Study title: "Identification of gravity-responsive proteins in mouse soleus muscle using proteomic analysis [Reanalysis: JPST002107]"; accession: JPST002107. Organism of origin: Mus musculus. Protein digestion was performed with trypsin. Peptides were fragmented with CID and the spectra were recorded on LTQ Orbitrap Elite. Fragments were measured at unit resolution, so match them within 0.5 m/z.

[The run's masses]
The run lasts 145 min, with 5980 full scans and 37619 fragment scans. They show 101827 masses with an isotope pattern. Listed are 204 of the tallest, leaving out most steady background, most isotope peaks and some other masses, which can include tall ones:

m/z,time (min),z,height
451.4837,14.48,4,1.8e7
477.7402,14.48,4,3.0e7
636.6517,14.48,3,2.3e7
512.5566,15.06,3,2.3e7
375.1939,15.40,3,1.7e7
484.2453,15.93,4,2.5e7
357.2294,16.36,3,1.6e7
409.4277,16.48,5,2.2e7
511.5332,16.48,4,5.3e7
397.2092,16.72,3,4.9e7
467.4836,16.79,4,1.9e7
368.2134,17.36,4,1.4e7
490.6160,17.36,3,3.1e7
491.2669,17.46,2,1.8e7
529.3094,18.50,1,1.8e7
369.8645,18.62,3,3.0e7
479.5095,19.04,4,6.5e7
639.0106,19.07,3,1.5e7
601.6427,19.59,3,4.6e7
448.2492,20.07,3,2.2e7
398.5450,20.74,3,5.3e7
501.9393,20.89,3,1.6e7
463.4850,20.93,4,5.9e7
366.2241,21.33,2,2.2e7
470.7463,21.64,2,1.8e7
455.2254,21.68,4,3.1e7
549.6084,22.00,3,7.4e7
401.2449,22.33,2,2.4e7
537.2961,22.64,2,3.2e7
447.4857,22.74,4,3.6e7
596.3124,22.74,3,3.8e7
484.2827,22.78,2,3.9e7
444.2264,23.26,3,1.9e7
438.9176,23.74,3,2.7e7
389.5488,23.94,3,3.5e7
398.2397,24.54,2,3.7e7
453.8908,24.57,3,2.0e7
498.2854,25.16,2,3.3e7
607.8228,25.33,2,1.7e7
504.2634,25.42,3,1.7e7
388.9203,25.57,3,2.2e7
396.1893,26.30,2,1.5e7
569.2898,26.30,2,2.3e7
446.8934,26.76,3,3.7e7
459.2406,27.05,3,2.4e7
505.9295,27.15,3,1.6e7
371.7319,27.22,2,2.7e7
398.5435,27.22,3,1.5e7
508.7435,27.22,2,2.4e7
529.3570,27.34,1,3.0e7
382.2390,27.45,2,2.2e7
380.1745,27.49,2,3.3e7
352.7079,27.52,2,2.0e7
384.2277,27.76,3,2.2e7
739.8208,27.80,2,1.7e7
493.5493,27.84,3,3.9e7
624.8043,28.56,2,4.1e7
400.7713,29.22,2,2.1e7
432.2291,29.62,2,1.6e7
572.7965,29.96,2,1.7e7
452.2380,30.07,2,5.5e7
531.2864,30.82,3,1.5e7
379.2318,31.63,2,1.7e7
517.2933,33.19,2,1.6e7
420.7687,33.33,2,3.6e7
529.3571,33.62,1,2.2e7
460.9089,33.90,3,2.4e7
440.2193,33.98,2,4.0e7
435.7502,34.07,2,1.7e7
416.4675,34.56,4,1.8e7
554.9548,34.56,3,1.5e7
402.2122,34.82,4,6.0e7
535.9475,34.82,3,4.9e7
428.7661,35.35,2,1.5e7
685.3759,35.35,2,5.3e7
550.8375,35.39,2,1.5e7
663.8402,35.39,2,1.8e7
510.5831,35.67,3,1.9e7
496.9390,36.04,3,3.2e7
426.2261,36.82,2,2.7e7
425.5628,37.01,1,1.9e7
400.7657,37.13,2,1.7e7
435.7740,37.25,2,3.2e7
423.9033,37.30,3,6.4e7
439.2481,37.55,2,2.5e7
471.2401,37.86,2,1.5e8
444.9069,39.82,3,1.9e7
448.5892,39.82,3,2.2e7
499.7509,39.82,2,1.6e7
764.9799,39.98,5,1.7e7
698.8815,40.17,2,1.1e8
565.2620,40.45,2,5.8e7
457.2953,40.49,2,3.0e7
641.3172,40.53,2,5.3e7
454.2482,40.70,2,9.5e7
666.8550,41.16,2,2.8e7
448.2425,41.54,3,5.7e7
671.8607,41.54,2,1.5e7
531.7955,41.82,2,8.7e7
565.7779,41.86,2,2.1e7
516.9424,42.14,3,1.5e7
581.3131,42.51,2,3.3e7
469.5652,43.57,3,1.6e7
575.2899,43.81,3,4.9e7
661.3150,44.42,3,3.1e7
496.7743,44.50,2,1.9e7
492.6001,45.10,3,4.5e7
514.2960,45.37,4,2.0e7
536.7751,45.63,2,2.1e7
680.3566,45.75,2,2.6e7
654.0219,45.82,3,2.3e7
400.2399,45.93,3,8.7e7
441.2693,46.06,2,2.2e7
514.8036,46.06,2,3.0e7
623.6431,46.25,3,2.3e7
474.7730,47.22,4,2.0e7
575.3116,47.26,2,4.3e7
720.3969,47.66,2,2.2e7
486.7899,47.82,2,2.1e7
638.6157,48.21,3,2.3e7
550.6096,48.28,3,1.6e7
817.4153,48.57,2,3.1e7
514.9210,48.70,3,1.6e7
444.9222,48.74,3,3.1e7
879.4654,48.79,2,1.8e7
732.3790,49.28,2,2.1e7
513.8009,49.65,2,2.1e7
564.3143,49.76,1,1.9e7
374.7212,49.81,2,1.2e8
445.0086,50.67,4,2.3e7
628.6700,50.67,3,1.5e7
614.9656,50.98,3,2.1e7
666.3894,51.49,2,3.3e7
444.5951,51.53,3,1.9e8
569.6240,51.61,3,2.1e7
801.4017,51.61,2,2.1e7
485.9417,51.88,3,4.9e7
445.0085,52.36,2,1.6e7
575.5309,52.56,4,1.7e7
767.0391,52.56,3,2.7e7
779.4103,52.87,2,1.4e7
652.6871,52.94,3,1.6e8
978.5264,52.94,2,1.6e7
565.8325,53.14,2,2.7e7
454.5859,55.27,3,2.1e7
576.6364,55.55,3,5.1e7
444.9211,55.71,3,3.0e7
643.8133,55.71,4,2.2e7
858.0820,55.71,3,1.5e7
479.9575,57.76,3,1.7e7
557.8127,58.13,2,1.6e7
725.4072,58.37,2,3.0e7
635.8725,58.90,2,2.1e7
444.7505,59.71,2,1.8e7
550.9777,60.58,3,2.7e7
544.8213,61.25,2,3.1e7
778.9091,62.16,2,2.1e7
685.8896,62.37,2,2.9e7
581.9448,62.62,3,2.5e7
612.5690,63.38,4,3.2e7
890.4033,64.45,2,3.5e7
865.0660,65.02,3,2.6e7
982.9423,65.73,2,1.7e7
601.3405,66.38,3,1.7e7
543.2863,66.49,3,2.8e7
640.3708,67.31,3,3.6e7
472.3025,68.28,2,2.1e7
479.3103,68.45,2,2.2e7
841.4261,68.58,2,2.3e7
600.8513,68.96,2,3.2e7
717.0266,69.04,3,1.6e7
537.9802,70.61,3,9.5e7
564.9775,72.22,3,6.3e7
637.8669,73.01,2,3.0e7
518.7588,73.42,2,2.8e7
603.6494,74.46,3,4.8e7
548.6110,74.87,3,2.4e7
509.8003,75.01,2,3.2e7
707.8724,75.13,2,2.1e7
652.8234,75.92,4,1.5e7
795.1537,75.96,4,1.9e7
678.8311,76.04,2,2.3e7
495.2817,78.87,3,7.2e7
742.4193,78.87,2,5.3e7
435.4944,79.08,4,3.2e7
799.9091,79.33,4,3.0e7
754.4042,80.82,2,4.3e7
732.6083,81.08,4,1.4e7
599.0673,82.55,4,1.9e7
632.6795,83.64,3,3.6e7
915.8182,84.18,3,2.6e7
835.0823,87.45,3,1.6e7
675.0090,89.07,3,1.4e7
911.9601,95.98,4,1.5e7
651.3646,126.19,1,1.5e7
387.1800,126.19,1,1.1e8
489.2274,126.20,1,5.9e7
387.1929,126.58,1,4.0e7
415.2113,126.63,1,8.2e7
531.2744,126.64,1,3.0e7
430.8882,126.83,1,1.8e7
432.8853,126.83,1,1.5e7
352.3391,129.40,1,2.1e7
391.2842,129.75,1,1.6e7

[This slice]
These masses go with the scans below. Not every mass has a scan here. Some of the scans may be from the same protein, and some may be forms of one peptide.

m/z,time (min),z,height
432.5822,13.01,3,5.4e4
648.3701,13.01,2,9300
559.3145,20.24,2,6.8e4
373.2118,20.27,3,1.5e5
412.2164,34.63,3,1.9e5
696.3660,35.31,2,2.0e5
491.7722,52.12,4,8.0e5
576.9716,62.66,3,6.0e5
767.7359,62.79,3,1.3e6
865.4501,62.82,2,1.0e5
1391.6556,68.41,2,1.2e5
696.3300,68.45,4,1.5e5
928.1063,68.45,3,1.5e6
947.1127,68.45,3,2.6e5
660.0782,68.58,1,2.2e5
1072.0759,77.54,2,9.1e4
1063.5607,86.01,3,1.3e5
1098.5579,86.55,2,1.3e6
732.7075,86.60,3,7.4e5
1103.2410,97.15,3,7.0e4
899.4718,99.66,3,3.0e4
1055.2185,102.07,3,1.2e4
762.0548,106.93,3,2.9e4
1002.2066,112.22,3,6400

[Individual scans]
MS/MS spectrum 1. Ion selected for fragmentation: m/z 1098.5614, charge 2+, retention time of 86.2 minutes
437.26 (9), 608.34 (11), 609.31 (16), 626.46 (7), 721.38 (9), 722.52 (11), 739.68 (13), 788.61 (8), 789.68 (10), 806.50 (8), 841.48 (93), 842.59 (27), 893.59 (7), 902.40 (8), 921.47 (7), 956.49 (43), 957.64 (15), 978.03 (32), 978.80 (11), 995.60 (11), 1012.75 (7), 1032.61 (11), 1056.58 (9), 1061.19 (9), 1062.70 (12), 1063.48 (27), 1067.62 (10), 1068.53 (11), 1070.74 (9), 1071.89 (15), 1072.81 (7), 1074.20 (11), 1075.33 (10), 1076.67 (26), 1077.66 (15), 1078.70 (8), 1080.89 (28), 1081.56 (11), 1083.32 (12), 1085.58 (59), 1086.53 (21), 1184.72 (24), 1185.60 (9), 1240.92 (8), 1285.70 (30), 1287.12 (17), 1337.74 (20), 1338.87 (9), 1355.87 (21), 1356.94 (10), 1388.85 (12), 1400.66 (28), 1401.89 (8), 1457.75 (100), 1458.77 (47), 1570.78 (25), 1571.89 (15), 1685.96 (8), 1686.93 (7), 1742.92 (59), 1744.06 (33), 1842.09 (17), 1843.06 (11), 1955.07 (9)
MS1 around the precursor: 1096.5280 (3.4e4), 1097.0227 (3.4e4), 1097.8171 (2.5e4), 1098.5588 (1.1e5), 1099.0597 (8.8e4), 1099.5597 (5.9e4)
What it could be: {"QILVGDIGDTVEDPYTSFVK": 0.99}
Peak assignments: 1457.75 is y13 | 841.48 is y7 | 1085.58 is y9 | 1742.92 is y16 | 1458.77 is y13 13C | 956.49 is y8 | 1744.06 is y16 13C | 978.03 is y18²⁺ | 1285.70 is y11 | 1400.66 is y12 | 842.59 is y7 13C | 1570.78 is y14 | 1184.72 is y10 | 1086.53 is y9 13C | 1355.87 is b13 | 1337.74 is b13-H2O | 609.31 is b6-NH3 | 957.64 is y8 13C | 1571.89 is y14 13C | 739.68 is b7 | 608.34 is b6-H2O | 1068.53 is y9-NH3 | 722.52 is b7-NH3 | 995.60 is b10-NH3 | 1067.62 is y9-H2O | 1356.94 is b13 13C | 437.26 is b4-NH3 | 1185.60 is y10 13C | 1955.07 is y18 | 1338.87 is b13-H2O 13C | 1685.96 is y15 | 893.59 is b9-H2O | 626.46 is b6 | 1686.93 is y15 13C | 921.47 is y17²⁺ | 1012.75 is b10

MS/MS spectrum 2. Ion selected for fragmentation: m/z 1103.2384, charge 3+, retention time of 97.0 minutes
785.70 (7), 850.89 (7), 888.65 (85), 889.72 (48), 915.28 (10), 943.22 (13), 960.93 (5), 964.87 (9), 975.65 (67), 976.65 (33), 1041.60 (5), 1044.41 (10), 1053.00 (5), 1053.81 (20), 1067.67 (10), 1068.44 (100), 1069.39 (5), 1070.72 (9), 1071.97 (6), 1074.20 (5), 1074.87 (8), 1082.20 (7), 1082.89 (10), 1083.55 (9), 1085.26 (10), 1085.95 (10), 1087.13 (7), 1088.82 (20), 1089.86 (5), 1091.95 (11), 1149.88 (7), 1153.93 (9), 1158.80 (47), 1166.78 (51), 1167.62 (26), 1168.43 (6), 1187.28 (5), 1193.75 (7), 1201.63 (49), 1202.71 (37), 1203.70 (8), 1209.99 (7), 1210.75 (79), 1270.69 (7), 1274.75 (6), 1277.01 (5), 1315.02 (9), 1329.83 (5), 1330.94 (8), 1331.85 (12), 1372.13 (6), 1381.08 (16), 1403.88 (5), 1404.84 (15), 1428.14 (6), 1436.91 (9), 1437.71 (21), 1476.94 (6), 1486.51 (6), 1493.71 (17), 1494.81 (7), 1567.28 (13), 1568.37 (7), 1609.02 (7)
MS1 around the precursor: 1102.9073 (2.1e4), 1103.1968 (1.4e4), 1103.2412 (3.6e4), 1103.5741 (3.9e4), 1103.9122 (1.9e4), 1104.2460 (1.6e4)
What it could be: {"QAGVATKGPNEYIQEIEFENLSPGSVIIFR as its M+1 isotope": 0.25, "QAGVATKGPN[+0.9840]EYIQEIEFENLSPGSVIIFR": 0.25, "QAGVATKGPNEYIQ[+0.9840]EIEFENLSPGSVIIFR": 0.15, "Q[+0.9840]AGVATKGPNEYIQEIEFENLSPGSVIIFR": 0.10, "other": 0.25}
Peak assignments for the first candidate: 888.65 is y8 | 975.65 is y9 | 1166.78 is b21²⁺ | 889.72 is y8 13C | 976.65 is y9 13C | 1088.82 is y10 | 1493.71 is b28²⁺ | 1567.28 is b29²⁺ | 1331.85 is y12 | 915.28 is b17²⁺ | 1436.91 is b27²⁺ | 1070.72 is y10-H2O | 1330.94 is b25²⁺ | 1329.83 is b13 | 1089.86 is y10 13C

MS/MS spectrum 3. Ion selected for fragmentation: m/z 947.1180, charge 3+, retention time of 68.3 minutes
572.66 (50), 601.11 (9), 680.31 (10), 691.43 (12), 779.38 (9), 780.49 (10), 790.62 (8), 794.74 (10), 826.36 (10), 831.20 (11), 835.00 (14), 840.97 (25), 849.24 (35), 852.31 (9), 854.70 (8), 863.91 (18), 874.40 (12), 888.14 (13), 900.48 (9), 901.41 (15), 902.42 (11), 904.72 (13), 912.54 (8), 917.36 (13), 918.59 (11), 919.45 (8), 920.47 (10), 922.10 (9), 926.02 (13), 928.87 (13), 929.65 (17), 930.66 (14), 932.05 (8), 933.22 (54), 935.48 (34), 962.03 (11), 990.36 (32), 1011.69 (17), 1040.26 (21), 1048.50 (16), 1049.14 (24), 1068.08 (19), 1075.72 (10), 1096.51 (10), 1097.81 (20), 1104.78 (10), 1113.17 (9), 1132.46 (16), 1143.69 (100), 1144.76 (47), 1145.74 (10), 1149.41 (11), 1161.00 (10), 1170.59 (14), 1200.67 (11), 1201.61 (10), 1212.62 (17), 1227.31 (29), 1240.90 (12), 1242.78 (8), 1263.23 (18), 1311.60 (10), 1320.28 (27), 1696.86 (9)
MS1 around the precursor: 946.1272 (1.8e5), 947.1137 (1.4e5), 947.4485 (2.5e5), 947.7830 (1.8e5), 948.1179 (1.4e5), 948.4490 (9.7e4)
What it could be: {"[+57.0215]-GSNTC[+57.0215]ELVFEDC[+57.0215]KVPAANVLSQESK": 0.30, "GSNTC[+57.0215]E[+57.0215]LVFEDC[+57.0215]KVPAANVLSQESK": 0.20, "GSNTC[+57.0215]ELVFEDC[+57.0215]K[+57.0215]VPAANVLSQESK": 0.10, "other": 0.40}
The doubt is over which residue is modified.
Peak assignments for the first candidate: 1143.69 is y11 | 933.22 is b16²⁺ | 572.66 is y11²⁺ | 1144.76 is y11 13C | 849.24 is b14²⁺ | 1132.46 is y20²⁺ | 1048.50 is b9-NH3 | 901.41 is b8-NH3 | 888.14 is y16²⁺ | 691.43 is y6 | 902.42 is b8-NH3 13C | 1696.86 is b14 | 900.48 is b8-H2O | 1242.78 is y12 | 790.62 is y7 or b13-H2O²⁺

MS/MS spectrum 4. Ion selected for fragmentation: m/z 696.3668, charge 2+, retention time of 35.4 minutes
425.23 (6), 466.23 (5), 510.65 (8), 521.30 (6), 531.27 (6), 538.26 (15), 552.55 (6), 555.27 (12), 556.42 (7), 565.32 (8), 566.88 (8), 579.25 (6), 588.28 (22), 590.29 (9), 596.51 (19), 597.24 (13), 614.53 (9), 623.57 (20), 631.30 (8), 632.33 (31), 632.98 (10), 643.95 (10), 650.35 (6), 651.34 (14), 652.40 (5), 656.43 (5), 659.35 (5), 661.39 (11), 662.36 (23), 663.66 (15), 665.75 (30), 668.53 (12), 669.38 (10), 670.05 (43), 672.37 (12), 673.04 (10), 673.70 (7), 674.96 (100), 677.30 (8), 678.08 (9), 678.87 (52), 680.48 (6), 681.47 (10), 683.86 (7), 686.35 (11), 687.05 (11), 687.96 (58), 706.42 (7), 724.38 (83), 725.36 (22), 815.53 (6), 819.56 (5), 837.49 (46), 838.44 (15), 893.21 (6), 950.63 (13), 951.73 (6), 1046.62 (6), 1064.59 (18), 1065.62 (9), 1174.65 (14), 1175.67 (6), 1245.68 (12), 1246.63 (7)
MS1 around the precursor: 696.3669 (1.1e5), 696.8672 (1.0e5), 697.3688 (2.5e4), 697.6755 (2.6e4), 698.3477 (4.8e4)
What it could be: no peptide assigned

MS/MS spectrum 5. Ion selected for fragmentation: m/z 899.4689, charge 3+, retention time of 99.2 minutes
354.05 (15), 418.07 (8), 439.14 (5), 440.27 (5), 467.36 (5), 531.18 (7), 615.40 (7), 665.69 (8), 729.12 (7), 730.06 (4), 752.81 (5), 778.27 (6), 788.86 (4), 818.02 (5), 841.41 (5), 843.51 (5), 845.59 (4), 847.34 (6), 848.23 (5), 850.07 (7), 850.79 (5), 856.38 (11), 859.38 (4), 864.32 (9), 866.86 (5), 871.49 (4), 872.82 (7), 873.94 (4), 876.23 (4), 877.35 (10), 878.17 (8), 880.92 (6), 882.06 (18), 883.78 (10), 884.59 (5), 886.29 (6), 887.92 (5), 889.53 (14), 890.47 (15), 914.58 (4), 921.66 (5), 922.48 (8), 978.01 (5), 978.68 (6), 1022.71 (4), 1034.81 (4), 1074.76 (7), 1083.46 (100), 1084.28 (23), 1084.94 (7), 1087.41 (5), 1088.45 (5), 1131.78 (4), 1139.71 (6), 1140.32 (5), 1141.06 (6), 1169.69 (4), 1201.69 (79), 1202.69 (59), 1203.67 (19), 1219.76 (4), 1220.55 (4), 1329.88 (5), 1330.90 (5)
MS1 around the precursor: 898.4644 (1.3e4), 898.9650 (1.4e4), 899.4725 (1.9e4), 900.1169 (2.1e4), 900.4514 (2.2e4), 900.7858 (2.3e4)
What it could be: {"C[+57.0215]PC[+57.0215]LPLLSPSLLDVPC[+57.0215]RLNEITK as its M+1 isotope": 0.50, "other": 0.50}
Peak assignments: 1083.46 is y19²⁺ | 856.38 is y7-NH3 | 418.07 is b3 | 531.18 is b4 | 1139.71 is y20²⁺ | 978.01 is y17²⁺ | 921.66 is y16²⁺ | 1034.81 is y18²⁺ | 1219.76 is y21²⁺

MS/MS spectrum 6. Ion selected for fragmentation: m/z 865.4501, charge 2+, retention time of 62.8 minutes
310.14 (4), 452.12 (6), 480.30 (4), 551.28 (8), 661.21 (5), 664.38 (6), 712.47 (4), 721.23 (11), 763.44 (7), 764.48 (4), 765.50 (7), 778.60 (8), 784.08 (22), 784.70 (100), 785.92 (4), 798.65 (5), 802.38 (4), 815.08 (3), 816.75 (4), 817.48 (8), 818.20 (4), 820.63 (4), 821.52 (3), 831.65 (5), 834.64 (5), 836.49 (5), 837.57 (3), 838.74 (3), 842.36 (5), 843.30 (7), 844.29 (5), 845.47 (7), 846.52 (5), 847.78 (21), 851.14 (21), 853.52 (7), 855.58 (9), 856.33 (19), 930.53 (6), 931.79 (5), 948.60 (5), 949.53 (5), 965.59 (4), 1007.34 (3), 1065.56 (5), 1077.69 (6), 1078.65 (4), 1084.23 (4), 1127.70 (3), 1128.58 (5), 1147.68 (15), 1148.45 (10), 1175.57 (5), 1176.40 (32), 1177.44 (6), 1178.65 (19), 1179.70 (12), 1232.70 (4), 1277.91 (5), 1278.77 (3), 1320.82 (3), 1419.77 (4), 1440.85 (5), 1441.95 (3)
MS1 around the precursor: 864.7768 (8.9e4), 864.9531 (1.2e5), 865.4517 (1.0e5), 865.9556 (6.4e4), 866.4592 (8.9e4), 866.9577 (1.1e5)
What it could be: {"C[+57.0215]QYVTEK[+58.0055]VLAAVYK": 0.40, "other": 0.60}
Peak assignments: 856.33 is precursor-H2O²⁺ | 721.23 is y12²⁺ | 763.44 is y7 | 452.12 is b3 | 664.38 is y6 | 764.48 is y7 13C | 480.30 is y4 | 1232.70 is b10-H2O | 310.14 is y2

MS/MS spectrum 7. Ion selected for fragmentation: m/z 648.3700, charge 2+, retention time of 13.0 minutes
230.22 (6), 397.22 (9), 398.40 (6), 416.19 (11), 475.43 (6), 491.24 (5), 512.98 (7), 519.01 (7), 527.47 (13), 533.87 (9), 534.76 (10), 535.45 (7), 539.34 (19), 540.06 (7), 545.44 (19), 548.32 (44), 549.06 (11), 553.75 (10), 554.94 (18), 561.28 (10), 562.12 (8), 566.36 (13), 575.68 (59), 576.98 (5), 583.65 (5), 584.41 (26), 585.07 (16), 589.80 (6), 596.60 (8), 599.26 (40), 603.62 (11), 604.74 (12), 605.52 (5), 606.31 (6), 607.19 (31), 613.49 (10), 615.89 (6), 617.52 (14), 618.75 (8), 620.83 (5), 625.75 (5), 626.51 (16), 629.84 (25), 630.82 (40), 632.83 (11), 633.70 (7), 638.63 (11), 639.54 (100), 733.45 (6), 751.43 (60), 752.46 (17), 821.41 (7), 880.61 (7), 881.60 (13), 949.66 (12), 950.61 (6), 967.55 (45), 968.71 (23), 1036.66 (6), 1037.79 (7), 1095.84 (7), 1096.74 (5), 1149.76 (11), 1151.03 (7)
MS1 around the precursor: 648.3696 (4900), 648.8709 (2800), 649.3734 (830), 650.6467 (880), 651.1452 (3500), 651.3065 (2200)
What it could be: {"VTKSEPKEHLK": 0.99}
Peak assignments: 639.54 is precursor-H2O²⁺ | 751.43 is y6 | 575.68 is b10²⁺ | 967.55 is y8 | 548.32 is y9²⁺ | 599.26 is y10²⁺ | 968.71 is y8 13C | 545.44 is b5 | 881.60 is b8-H2O | 1149.76 is b10 | 416.19 is b4 | 397.22 is y3 | 880.61 is y7 | 1036.66 is b9 | 733.45 is y6-H2O

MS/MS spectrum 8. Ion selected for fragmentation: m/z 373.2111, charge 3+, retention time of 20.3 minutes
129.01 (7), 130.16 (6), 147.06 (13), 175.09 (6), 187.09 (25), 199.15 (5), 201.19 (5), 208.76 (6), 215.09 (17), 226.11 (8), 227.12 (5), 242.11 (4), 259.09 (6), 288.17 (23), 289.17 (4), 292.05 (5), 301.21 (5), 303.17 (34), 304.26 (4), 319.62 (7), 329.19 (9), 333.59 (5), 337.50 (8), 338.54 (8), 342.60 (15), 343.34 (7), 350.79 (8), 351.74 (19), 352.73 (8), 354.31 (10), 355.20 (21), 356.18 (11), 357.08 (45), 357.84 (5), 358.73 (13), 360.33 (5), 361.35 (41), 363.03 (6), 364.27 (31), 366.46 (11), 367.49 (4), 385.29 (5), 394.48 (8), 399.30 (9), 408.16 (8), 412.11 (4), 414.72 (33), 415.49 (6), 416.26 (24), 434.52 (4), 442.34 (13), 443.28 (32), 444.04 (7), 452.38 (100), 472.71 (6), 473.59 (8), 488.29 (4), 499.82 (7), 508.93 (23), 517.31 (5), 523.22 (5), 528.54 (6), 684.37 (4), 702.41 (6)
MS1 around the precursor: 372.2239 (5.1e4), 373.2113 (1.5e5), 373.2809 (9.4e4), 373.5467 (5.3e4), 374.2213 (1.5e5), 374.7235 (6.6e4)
What it could be: {"TLKEETLQR": 0.99}
Peak assignments: 452.38 is y7²⁺ | 303.17 is y2 | 187.09 is a2 | 416.26 is y3 | 508.93 is y8²⁺ | 351.74 is b6²⁺ | 215.09 is b2 | 399.30 is b7-H2O²⁺ or y3-NH3 | 702.41 is b6 | 175.09 is y1 | 517.31 is y4

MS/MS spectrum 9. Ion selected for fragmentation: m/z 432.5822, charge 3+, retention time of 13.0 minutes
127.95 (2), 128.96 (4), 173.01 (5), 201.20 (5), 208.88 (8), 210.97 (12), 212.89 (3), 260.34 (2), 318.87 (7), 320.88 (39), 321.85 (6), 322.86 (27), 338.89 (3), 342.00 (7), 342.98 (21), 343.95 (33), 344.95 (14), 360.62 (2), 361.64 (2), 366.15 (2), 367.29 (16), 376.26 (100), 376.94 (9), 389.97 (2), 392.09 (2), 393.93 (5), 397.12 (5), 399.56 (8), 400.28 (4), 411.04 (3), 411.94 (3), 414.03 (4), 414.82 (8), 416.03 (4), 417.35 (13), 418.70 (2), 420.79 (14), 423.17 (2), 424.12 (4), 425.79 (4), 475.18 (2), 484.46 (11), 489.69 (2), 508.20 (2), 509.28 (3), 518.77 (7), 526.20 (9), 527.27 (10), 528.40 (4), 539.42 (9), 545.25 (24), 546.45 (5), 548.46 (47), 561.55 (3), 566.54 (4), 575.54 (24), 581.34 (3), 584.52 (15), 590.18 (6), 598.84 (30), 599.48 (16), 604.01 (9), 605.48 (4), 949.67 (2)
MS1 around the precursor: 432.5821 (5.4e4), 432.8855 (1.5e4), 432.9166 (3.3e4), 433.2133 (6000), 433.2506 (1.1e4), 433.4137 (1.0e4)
Same neutral mass as scan 7, at another charge and at about the same time. Shared peaks include scan 7's b5, b10²⁺, y3, y9²⁺ and y10²⁺.
What it could be: {"VTKSEPKEHLK": 0.99}
Peak assignments: 376.26 is y6²⁺ | 548.46 is y9²⁺ | 598.84 is y10²⁺ | 545.25 is b5 | 575.54 is b10²⁺ | 367.29 is y6-H2O²⁺ | 484.46 is y8²⁺ | 527.27 is b5-H2O | 526.20 is y4 | 539.42 is y9-H2O²⁺ | 518.77 is b9²⁺ | 397.12 is y3 | 201.20 is b2 | 528.40 is b5-H2O 13C | 509.28 is y4-NH3 | 508.20 is y4-H2O | 260.34 is y2

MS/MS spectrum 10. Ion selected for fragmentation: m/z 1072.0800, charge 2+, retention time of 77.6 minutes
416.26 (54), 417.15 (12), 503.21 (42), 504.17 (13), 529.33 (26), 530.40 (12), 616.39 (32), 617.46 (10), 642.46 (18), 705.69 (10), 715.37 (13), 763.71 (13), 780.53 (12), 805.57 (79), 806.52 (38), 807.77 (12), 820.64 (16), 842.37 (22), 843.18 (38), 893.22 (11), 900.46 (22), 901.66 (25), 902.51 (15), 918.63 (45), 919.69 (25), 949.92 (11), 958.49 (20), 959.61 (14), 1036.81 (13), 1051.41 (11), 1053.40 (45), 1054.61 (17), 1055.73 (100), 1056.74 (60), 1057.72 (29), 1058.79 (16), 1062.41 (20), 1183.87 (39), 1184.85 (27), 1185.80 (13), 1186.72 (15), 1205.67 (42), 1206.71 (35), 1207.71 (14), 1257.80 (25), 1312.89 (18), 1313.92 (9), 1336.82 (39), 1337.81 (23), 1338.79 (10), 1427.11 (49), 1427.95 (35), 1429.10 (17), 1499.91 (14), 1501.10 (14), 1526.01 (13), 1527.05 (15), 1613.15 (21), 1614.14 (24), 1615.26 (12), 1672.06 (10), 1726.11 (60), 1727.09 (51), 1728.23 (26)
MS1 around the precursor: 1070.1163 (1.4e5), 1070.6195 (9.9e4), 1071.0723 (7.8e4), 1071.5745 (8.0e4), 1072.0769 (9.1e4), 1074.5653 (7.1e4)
What it could be: no reliable match

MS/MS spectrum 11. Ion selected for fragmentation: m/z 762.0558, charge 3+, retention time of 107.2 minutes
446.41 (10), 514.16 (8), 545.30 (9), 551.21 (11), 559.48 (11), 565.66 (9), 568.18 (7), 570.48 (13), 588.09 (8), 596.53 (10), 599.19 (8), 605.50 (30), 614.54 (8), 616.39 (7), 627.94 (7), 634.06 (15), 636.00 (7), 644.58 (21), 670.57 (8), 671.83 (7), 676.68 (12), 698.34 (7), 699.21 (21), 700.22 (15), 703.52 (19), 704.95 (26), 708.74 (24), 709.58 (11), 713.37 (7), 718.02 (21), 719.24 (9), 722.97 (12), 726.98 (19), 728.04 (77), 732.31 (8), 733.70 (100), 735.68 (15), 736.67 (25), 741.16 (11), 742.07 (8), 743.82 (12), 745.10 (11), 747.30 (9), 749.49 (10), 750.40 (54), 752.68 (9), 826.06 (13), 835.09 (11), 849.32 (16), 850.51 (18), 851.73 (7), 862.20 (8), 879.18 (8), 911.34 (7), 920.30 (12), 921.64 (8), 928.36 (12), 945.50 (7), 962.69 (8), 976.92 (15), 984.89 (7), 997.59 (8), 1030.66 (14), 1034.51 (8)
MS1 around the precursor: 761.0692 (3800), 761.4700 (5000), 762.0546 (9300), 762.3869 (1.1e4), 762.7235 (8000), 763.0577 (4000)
What it could be: {"[+57.0215]-IKVGDPAEDFGTFFSAVIDAK": 0.45, "IK[+57.0215]VGDPAEDFGTFFSAVIDAK": 0.20, "IKVGD[+57.0215]PAEDFGTFFSAVIDAK": 0.05, "other": 0.30}
The doubt is over which residue is modified.
Peak assignments for the first candidate: 718.02 is b13²⁺ | 644.58 is b12²⁺ | 703.52 is y7 | 850.51 is y8 | 976.92 is b18²⁺ | 570.48 is b5 | 920.30 is b17²⁺ | 835.09 is b15²⁺ | 446.41 is y4 | 545.30 is y5 | 565.66 is b10²⁺ | 997.59 is y9 | 616.39 is y6

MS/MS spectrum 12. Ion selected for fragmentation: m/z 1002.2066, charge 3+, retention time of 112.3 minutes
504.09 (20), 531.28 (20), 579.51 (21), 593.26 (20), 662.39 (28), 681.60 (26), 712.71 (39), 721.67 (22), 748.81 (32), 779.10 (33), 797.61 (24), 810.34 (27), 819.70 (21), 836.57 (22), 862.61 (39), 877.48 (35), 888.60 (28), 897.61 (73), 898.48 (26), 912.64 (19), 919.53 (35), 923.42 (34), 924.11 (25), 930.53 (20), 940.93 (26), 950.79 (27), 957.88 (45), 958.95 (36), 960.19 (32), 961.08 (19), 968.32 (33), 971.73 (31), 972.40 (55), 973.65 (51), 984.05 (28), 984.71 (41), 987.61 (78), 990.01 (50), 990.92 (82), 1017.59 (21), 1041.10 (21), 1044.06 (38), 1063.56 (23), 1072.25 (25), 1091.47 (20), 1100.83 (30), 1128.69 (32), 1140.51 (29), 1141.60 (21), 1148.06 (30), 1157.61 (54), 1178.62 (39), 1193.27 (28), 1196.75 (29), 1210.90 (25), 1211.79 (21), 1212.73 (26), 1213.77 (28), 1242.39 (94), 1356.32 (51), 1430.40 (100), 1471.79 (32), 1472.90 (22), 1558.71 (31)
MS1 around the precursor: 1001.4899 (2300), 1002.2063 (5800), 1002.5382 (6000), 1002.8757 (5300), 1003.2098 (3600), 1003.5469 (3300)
What it could be: {"[+57.0215]-TIVAINKDPEAPIFQVADYGIVADLFK": 0.20, "TIVAINK[+57.0215]DPEAPIFQVADYGIVADLFK": 0.15, "other": 0.65}
The doubt is over which residue is modified.
Peak assignments for the first candidate: 1242.39 is b23²⁺ | 990.92 is b18²⁺ | 897.61 is b16²⁺ | 1356.32 is b25²⁺ | 862.61 is y8 | 1100.83 is b20²⁺ | 1140.51 is y10 | 888.60 is b16-H2O²⁺ | 924.11 is b17-H2O²⁺ | 1072.25 is b19²⁺ | 797.61 is b7 | 1141.60 is y10 13C | 593.26 is y5 | 1091.47 is b20-H2O²⁺ | 912.64 is b8

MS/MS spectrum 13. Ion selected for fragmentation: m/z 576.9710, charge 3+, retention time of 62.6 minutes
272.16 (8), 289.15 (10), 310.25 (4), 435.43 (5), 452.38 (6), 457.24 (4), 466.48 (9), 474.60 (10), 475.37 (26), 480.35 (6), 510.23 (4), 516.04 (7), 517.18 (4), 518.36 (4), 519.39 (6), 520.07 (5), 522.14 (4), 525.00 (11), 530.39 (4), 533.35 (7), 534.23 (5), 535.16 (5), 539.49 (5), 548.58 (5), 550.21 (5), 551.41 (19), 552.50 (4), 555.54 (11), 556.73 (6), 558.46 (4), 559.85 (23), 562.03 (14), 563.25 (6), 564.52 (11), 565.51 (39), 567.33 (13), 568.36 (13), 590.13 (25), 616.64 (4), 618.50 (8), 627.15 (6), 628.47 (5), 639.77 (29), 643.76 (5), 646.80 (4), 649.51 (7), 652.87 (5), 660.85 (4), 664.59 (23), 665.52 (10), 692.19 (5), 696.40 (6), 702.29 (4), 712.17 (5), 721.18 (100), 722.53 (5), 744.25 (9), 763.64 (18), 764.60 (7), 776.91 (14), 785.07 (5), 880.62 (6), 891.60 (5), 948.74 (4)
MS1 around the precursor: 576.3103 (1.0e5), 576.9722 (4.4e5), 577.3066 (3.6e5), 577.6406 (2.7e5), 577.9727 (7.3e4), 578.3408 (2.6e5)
What it could be: {"C[+57.0215]QYVTEK[+57.0215]VLAAVYK": 0.60, "C[+57.0215]QYVTE[+57.0215]KVLAAVYK": 0.15, "other": 0.25}
The doubt is over which residue is modified.
Peak assignments for the first candidate: 721.18 is y12²⁺ | 639.77 is y11²⁺ | 590.13 is y10²⁺ or b9²⁺ | 664.59 is y6 | 551.41 is b4 or y5 | 763.64 is y7 | 289.15 is b2 | 665.52 is y6 13C | 764.60 is y7 13C | 452.38 is b3 | 480.35 is y4 | 539.49 is y9²⁺ | 785.07 is y13²⁺ | 310.25 is y2 | 948.74 is y8

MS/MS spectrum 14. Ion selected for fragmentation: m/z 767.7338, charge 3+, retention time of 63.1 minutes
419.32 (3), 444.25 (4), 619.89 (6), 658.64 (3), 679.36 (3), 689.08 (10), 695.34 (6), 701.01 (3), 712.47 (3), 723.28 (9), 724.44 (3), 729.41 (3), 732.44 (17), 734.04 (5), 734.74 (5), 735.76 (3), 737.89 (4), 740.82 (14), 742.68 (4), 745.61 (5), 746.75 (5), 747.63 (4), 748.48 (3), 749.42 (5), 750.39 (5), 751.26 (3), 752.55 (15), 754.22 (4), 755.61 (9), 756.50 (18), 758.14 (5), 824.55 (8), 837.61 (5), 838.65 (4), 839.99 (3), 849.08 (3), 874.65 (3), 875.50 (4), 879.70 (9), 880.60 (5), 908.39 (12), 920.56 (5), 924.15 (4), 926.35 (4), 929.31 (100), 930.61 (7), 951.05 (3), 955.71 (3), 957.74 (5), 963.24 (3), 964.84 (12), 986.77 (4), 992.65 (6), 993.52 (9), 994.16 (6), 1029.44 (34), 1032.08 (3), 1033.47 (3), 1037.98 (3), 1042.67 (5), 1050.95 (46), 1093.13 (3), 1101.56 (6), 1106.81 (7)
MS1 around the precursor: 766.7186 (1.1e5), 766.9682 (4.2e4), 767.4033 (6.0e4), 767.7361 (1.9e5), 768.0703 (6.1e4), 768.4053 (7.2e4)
What it could be: {"VTNEPILAFSQGSPERDALQ[+0.9840]K": 0.25, "VTNEPILAFSQ[+0.9840]GSPERDALQK": 0.15, "other": 0.60}
The doubt is over which residue is modified.
Peak assignments for the first candidate: 929.31 is y17²⁺ | 1050.95 is y19²⁺ | 732.44 is y13²⁺ | 723.28 is y13-H2O²⁺ | 444.25 is b4

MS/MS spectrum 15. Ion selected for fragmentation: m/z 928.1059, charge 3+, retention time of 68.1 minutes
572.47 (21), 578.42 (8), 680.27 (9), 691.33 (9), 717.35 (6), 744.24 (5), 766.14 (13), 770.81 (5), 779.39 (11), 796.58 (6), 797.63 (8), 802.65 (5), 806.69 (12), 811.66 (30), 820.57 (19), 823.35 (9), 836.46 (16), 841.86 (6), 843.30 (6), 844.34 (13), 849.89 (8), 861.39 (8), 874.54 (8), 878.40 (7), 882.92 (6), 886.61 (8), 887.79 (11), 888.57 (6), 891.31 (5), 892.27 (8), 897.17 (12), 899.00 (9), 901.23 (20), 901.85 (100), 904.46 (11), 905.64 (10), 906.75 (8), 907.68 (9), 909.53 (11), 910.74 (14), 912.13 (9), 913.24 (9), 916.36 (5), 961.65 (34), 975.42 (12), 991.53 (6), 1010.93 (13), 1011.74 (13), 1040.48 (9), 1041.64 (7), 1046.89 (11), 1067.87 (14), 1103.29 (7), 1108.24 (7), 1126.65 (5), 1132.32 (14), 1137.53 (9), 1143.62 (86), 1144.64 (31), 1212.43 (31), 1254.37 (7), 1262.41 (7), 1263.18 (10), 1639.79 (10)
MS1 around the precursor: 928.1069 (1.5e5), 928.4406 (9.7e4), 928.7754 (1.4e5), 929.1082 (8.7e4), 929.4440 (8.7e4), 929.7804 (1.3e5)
What it could be: {"GSNTC[+57.0215]ELVFEDC[+57.0215]KVPAANVLSQESK": 0.99}
Peak assignments: 1143.62 is y11 | 961.65 is y17²⁺ | 1144.64 is y11 13C | 1212.43 is y21²⁺ | 811.66 is b14-H2O²⁺ | 572.47 is y11²⁺ | 820.57 is b14²⁺ | 1067.87 is y19²⁺ | 1132.32 is y20²⁺ | 766.14 is y14²⁺ | 844.34 is b8-NH3 | 1010.93 is y18²⁺ | 975.42 is y9 | 904.46 is y8 or b16²⁺ | 887.79 is y16²⁺ | 1639.79 is b14 | 823.35 is y15²⁺ | 691.33 is y6 | 1137.53 is b10 | 861.39 is b8 | 578.42 is y5 | 1103.29 is b20²⁺ | 991.53 is b9-NH3 | 843.30 is b8-H2O | 744.24 is b7-H2O | 1126.65 is y11-NH3 | 770.81 is b13²⁺

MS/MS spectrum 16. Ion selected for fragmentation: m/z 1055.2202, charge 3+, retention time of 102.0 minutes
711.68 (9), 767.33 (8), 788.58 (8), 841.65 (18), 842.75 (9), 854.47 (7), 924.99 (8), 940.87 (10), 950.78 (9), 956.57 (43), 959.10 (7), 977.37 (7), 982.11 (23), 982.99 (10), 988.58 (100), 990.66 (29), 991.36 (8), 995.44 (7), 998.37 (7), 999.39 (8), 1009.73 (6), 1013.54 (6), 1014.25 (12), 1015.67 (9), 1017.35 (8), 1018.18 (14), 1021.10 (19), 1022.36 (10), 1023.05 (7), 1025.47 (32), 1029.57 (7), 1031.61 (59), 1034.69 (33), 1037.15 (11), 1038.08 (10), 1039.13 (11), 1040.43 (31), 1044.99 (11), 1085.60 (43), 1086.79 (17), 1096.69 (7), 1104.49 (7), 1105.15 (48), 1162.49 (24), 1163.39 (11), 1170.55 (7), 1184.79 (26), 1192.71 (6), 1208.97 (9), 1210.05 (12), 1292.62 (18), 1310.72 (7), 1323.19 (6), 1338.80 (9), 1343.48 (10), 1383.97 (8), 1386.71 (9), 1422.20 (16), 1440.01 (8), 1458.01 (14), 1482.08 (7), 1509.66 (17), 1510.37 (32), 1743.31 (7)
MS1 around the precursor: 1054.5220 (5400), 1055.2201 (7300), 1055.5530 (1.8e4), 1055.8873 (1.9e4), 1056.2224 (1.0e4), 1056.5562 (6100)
What it could be: {"[+57.0215]-QIIVEEAKQILVGDIGDTVEDPYTSFVK": 0.15, "QIIVE[+57.0215]EAKQILVGDIGDTVEDPYTSFVK": 0.05, "QIIVEE[+57.0215]AKQILVGDIGDTVEDPYTSFVK": 0.05, "QIIVEEAK[+57.0215]QILVGDIGDTVEDPYTSFVK": 0.05, "other": 0.70}
The doubt is over which residue is modified.
Peak assignments for the first candidate: 1085.60 is y9 | 956.57 is y8 | 1034.69 is y19²⁺ | 1040.43 is b19²⁺ | 990.66 is b18²⁺ | 1184.79 is y10 | 1162.49 is b21²⁺ | 1292.62 is b23²⁺ | 841.65 is y7 | 1086.79 is y9 13C | 1509.66 is b27²⁺ | 1422.20 is b12 | 1458.01 is y13 | 1210.05 is b10 | 950.78 is b8-H2O | 842.75 is y7 13C | 711.68 is b12²⁺ | 788.58 is b14-H2O²⁺ | 1096.69 is b9 | 854.47 is b15²⁺ | 1192.71 is b10-NH3 | 1323.19 is b11

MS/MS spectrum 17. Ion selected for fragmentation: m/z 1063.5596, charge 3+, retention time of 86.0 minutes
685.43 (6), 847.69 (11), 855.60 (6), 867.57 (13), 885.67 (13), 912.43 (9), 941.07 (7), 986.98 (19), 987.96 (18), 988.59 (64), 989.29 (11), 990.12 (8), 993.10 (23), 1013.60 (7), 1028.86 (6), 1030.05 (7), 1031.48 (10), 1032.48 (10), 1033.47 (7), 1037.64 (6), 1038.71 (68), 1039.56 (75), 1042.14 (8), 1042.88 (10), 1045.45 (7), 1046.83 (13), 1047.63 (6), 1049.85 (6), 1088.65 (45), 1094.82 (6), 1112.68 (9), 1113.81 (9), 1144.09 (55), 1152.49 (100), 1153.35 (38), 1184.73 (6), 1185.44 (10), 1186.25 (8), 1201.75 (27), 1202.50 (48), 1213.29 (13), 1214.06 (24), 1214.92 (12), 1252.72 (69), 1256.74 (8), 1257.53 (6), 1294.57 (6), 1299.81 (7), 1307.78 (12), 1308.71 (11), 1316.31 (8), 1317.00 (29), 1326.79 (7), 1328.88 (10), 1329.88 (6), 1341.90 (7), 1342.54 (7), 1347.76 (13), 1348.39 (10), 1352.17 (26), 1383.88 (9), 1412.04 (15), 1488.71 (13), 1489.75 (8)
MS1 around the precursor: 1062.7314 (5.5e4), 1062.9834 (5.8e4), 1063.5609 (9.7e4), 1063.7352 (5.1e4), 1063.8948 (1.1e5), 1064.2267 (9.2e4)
What it could be: {"IVSGEAQTVQVTPEN[+0.9840]LQDFVGKPVFTVER": 0.55, "IVSGEAQTVQVTPENLQ[+0.9840]DFVGKPVFTVER": 0.25, "other": 0.20}
The doubt is over which residue is modified.
Peak assignments for the first candidate: 1152.49 is y20²⁺ | 1252.72 is y22²⁺ | 988.59 is y17²⁺ | 1202.50 is y21²⁺ | 1088.65 is y19²⁺ | 1317.00 is y23²⁺ | 1352.17 is y24²⁺ | 993.10 is y27³⁺ | 1488.71 is y27²⁺ | 867.57 is b9-H2O | 885.67 is b9 | 847.69 is y7 | 1112.68 is b11 | 1013.60 is b10 | 1094.82 is b11-H2O | 685.43 is b7

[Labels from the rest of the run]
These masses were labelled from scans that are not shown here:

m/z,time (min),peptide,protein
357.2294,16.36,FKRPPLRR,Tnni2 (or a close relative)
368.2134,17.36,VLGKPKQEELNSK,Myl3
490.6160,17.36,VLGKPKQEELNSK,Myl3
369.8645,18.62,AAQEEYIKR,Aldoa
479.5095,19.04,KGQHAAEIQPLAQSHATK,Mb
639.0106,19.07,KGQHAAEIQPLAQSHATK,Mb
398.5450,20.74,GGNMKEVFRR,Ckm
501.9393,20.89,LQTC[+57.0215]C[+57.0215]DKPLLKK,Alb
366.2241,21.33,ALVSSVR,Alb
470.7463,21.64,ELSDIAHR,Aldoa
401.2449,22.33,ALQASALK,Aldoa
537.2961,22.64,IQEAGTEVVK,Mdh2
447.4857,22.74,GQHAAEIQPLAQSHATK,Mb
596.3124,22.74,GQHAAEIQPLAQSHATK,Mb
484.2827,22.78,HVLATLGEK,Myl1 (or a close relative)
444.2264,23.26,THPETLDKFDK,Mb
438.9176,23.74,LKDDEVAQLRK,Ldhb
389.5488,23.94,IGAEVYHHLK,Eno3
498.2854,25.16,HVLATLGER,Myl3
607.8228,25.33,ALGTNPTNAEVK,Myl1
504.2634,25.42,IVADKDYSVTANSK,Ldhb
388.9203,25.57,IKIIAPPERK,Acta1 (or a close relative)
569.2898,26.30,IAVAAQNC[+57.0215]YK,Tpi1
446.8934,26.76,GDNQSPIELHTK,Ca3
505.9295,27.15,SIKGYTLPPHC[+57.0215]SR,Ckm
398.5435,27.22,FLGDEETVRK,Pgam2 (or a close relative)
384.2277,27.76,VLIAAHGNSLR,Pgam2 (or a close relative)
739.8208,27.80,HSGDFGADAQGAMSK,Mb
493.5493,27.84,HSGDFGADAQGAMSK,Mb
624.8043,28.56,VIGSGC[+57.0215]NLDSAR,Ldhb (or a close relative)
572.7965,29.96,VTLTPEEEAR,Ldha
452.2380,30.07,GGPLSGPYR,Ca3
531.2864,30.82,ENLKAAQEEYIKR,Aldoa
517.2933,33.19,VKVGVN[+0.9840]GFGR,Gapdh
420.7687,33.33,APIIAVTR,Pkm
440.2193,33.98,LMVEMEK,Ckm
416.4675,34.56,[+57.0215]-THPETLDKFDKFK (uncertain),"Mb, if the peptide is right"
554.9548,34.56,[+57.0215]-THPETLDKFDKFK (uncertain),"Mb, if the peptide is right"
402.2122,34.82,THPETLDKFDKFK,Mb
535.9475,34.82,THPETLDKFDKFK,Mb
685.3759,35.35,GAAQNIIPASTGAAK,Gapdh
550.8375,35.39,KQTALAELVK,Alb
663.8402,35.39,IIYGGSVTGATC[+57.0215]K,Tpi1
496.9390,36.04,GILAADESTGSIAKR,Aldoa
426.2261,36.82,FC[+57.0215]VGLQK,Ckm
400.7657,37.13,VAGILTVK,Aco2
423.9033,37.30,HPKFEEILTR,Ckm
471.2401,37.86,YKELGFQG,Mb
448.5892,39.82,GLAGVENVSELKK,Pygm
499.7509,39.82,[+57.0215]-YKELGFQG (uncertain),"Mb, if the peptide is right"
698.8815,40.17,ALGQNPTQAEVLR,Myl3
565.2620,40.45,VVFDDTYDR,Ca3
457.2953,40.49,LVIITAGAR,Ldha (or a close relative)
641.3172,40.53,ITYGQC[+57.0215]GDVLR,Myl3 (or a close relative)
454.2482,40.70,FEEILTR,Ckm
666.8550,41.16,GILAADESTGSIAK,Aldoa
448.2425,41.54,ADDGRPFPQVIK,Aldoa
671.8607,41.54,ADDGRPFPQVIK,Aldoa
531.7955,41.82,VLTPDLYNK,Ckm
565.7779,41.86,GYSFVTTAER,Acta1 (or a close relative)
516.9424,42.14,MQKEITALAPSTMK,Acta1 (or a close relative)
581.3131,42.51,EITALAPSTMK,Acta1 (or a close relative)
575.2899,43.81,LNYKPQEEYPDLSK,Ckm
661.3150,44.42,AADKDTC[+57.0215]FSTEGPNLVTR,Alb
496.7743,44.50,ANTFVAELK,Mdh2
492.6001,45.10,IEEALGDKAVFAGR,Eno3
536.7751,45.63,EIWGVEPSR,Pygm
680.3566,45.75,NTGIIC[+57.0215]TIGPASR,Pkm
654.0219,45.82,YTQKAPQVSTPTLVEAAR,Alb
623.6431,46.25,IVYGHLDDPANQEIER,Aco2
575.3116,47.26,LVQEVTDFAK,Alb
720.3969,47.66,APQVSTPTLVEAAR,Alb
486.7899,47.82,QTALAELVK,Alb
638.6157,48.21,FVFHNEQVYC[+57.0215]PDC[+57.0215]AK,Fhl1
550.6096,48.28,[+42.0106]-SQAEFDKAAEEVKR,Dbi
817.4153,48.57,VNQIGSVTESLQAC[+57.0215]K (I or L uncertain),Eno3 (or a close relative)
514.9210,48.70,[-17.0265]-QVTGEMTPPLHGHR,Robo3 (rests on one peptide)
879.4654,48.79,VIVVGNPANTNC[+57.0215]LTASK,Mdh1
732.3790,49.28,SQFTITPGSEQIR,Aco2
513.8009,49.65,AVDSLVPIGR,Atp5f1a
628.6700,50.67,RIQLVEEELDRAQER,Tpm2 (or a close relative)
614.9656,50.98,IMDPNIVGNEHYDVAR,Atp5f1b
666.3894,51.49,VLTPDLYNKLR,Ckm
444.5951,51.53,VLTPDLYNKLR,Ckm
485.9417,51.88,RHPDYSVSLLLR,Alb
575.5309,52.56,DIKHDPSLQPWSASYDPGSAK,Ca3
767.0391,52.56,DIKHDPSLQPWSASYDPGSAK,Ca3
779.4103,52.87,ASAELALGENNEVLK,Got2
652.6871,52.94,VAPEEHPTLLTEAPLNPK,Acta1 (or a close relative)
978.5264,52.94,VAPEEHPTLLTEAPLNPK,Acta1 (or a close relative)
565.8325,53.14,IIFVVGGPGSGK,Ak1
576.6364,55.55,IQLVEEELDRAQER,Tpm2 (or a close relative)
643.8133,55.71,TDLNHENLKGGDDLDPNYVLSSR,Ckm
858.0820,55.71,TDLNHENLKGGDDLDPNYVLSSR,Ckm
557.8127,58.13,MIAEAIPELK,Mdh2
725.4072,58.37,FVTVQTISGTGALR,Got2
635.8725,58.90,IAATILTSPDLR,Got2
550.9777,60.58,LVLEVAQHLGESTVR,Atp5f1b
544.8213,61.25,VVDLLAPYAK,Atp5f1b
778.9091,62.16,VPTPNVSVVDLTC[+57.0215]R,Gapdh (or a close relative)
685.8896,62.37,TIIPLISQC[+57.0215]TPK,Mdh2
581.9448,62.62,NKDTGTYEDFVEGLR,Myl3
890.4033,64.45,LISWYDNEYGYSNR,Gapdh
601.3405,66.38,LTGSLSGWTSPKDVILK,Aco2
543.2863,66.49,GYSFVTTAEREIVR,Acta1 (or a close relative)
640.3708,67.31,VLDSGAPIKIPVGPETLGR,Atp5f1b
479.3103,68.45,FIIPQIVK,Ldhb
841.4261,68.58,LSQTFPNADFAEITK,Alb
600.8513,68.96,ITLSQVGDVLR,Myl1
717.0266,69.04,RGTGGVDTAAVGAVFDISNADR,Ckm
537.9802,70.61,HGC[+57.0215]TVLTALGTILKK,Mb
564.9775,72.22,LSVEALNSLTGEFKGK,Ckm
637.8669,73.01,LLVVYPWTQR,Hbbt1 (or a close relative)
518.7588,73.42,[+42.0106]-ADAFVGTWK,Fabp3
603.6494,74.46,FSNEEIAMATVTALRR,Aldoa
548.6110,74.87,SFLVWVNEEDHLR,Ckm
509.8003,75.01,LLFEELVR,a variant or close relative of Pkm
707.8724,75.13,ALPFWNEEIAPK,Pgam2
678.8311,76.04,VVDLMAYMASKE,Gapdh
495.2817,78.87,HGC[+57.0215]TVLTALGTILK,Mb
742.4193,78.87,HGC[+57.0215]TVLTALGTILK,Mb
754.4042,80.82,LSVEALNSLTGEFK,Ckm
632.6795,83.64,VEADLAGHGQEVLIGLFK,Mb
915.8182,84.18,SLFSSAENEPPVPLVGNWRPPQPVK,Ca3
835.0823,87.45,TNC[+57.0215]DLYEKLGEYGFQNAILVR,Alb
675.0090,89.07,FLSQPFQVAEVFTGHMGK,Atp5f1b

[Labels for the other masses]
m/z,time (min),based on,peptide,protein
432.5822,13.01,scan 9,VTKSEPKEHLK,Agl
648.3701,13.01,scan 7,VTKSEPKEHLK,Agl
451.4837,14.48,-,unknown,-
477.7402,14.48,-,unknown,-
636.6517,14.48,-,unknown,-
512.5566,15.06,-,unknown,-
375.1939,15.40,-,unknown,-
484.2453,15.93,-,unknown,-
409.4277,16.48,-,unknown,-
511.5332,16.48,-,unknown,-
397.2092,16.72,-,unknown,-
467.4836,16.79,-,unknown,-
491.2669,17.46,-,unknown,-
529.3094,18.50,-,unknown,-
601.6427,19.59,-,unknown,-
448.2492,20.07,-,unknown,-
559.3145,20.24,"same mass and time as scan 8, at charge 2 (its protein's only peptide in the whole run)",TLKEETLQR,Txlnb (rests on one peptide)
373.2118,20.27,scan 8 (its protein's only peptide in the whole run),TLKEETLQR,Txlnb (rests on one peptide)
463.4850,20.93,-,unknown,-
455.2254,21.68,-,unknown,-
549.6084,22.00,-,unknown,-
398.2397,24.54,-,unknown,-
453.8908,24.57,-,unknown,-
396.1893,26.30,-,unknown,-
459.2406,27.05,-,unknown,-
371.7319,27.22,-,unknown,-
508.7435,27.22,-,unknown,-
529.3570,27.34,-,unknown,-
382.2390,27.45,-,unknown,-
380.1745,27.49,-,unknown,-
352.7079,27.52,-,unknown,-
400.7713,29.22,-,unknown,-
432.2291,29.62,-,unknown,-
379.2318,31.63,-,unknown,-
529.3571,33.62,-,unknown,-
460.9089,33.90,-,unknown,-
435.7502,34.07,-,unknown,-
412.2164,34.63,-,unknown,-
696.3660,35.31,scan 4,unknown,-
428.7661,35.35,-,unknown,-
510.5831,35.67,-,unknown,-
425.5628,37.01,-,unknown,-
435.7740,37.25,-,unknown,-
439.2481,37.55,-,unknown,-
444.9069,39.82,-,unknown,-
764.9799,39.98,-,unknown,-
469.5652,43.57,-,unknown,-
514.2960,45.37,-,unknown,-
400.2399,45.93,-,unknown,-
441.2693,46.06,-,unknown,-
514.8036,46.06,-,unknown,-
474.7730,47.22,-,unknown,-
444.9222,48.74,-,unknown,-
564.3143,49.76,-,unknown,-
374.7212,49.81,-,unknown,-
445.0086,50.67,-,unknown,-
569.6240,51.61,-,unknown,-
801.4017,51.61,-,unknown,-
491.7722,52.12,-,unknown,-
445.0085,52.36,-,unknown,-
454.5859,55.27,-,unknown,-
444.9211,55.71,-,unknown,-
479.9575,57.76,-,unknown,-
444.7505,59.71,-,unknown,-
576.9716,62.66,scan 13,C[+57.0215]QYVTEK[+57.0215]VLAAVYK (uncertain),"Aldoa (or a close relative), if the peptide is right"
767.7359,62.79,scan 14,VTNEPILAFSQGSPERDALQ[+0.9840]K (only a guess),"Aldh4a1, if the peptide is right"
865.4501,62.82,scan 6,C[+57.0215]QYVTEK[+58.0055]VLAAVYK (only a guess),"Aldoa (or a close relative), if the peptide is right"
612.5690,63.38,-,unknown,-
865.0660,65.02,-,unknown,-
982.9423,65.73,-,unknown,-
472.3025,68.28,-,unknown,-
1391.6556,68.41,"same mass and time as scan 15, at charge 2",GSNTC[+57.0215]ELVFEDC[+57.0215]KVPAANVLSQESK,Ivd
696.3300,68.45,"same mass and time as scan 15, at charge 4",GSNTC[+57.0215]ELVFEDC[+57.0215]KVPAANVLSQESK,Ivd
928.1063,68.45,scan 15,GSNTC[+57.0215]ELVFEDC[+57.0215]KVPAANVLSQESK,Ivd
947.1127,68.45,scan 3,[+57.0215]-GSNTC[+57.0215]ELVFEDC[+57.0215]KVPAANVLSQESK (only a guess),"Ivd, if the peptide is right"
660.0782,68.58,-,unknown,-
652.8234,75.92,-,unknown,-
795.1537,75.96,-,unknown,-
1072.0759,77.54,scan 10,unknown,-
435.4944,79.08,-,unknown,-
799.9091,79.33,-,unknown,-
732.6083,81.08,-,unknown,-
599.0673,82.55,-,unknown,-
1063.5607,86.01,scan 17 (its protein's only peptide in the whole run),IVSGEAQTVQVTPEN[+0.9840]LQDFVGKPVFTVER (uncertain),"Lonp1, if the peptide is right (rests on one peptide)"
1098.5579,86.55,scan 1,QILVGDIGDTVEDPYTSFVK,Cfl2
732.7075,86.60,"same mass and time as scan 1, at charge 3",QILVGDIGDTVEDPYTSFVK,Cfl2
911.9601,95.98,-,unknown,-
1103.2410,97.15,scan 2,QAGVATKGPNEYIQEIEFENLSPGSVIIFR as its M+1 isotope (only a guess),"Agl, if the peptide is right"
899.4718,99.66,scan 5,C[+57.0215]PC[+57.0215]LPLLSPSLLDVPC[+57.0215]RLNEITK as its M+1 isotope (only a guess),"Agl, if the peptide is right"
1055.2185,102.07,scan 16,[+57.0215]-QIIVEEAKQILVGDIGDTVEDPYTSFVK (only a guess),"Cfl2, if the peptide is right"
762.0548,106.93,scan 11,[+57.0215]-IKVGDPAEDFGTFFSAVIDAK (only a guess),"Aldh4a1, if the peptide is right"
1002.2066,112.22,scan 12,[+57.0215]-TIVAINKDPEAPIFQVADYGIVADLFK (only a guess),"Etfa, if the peptide is right"
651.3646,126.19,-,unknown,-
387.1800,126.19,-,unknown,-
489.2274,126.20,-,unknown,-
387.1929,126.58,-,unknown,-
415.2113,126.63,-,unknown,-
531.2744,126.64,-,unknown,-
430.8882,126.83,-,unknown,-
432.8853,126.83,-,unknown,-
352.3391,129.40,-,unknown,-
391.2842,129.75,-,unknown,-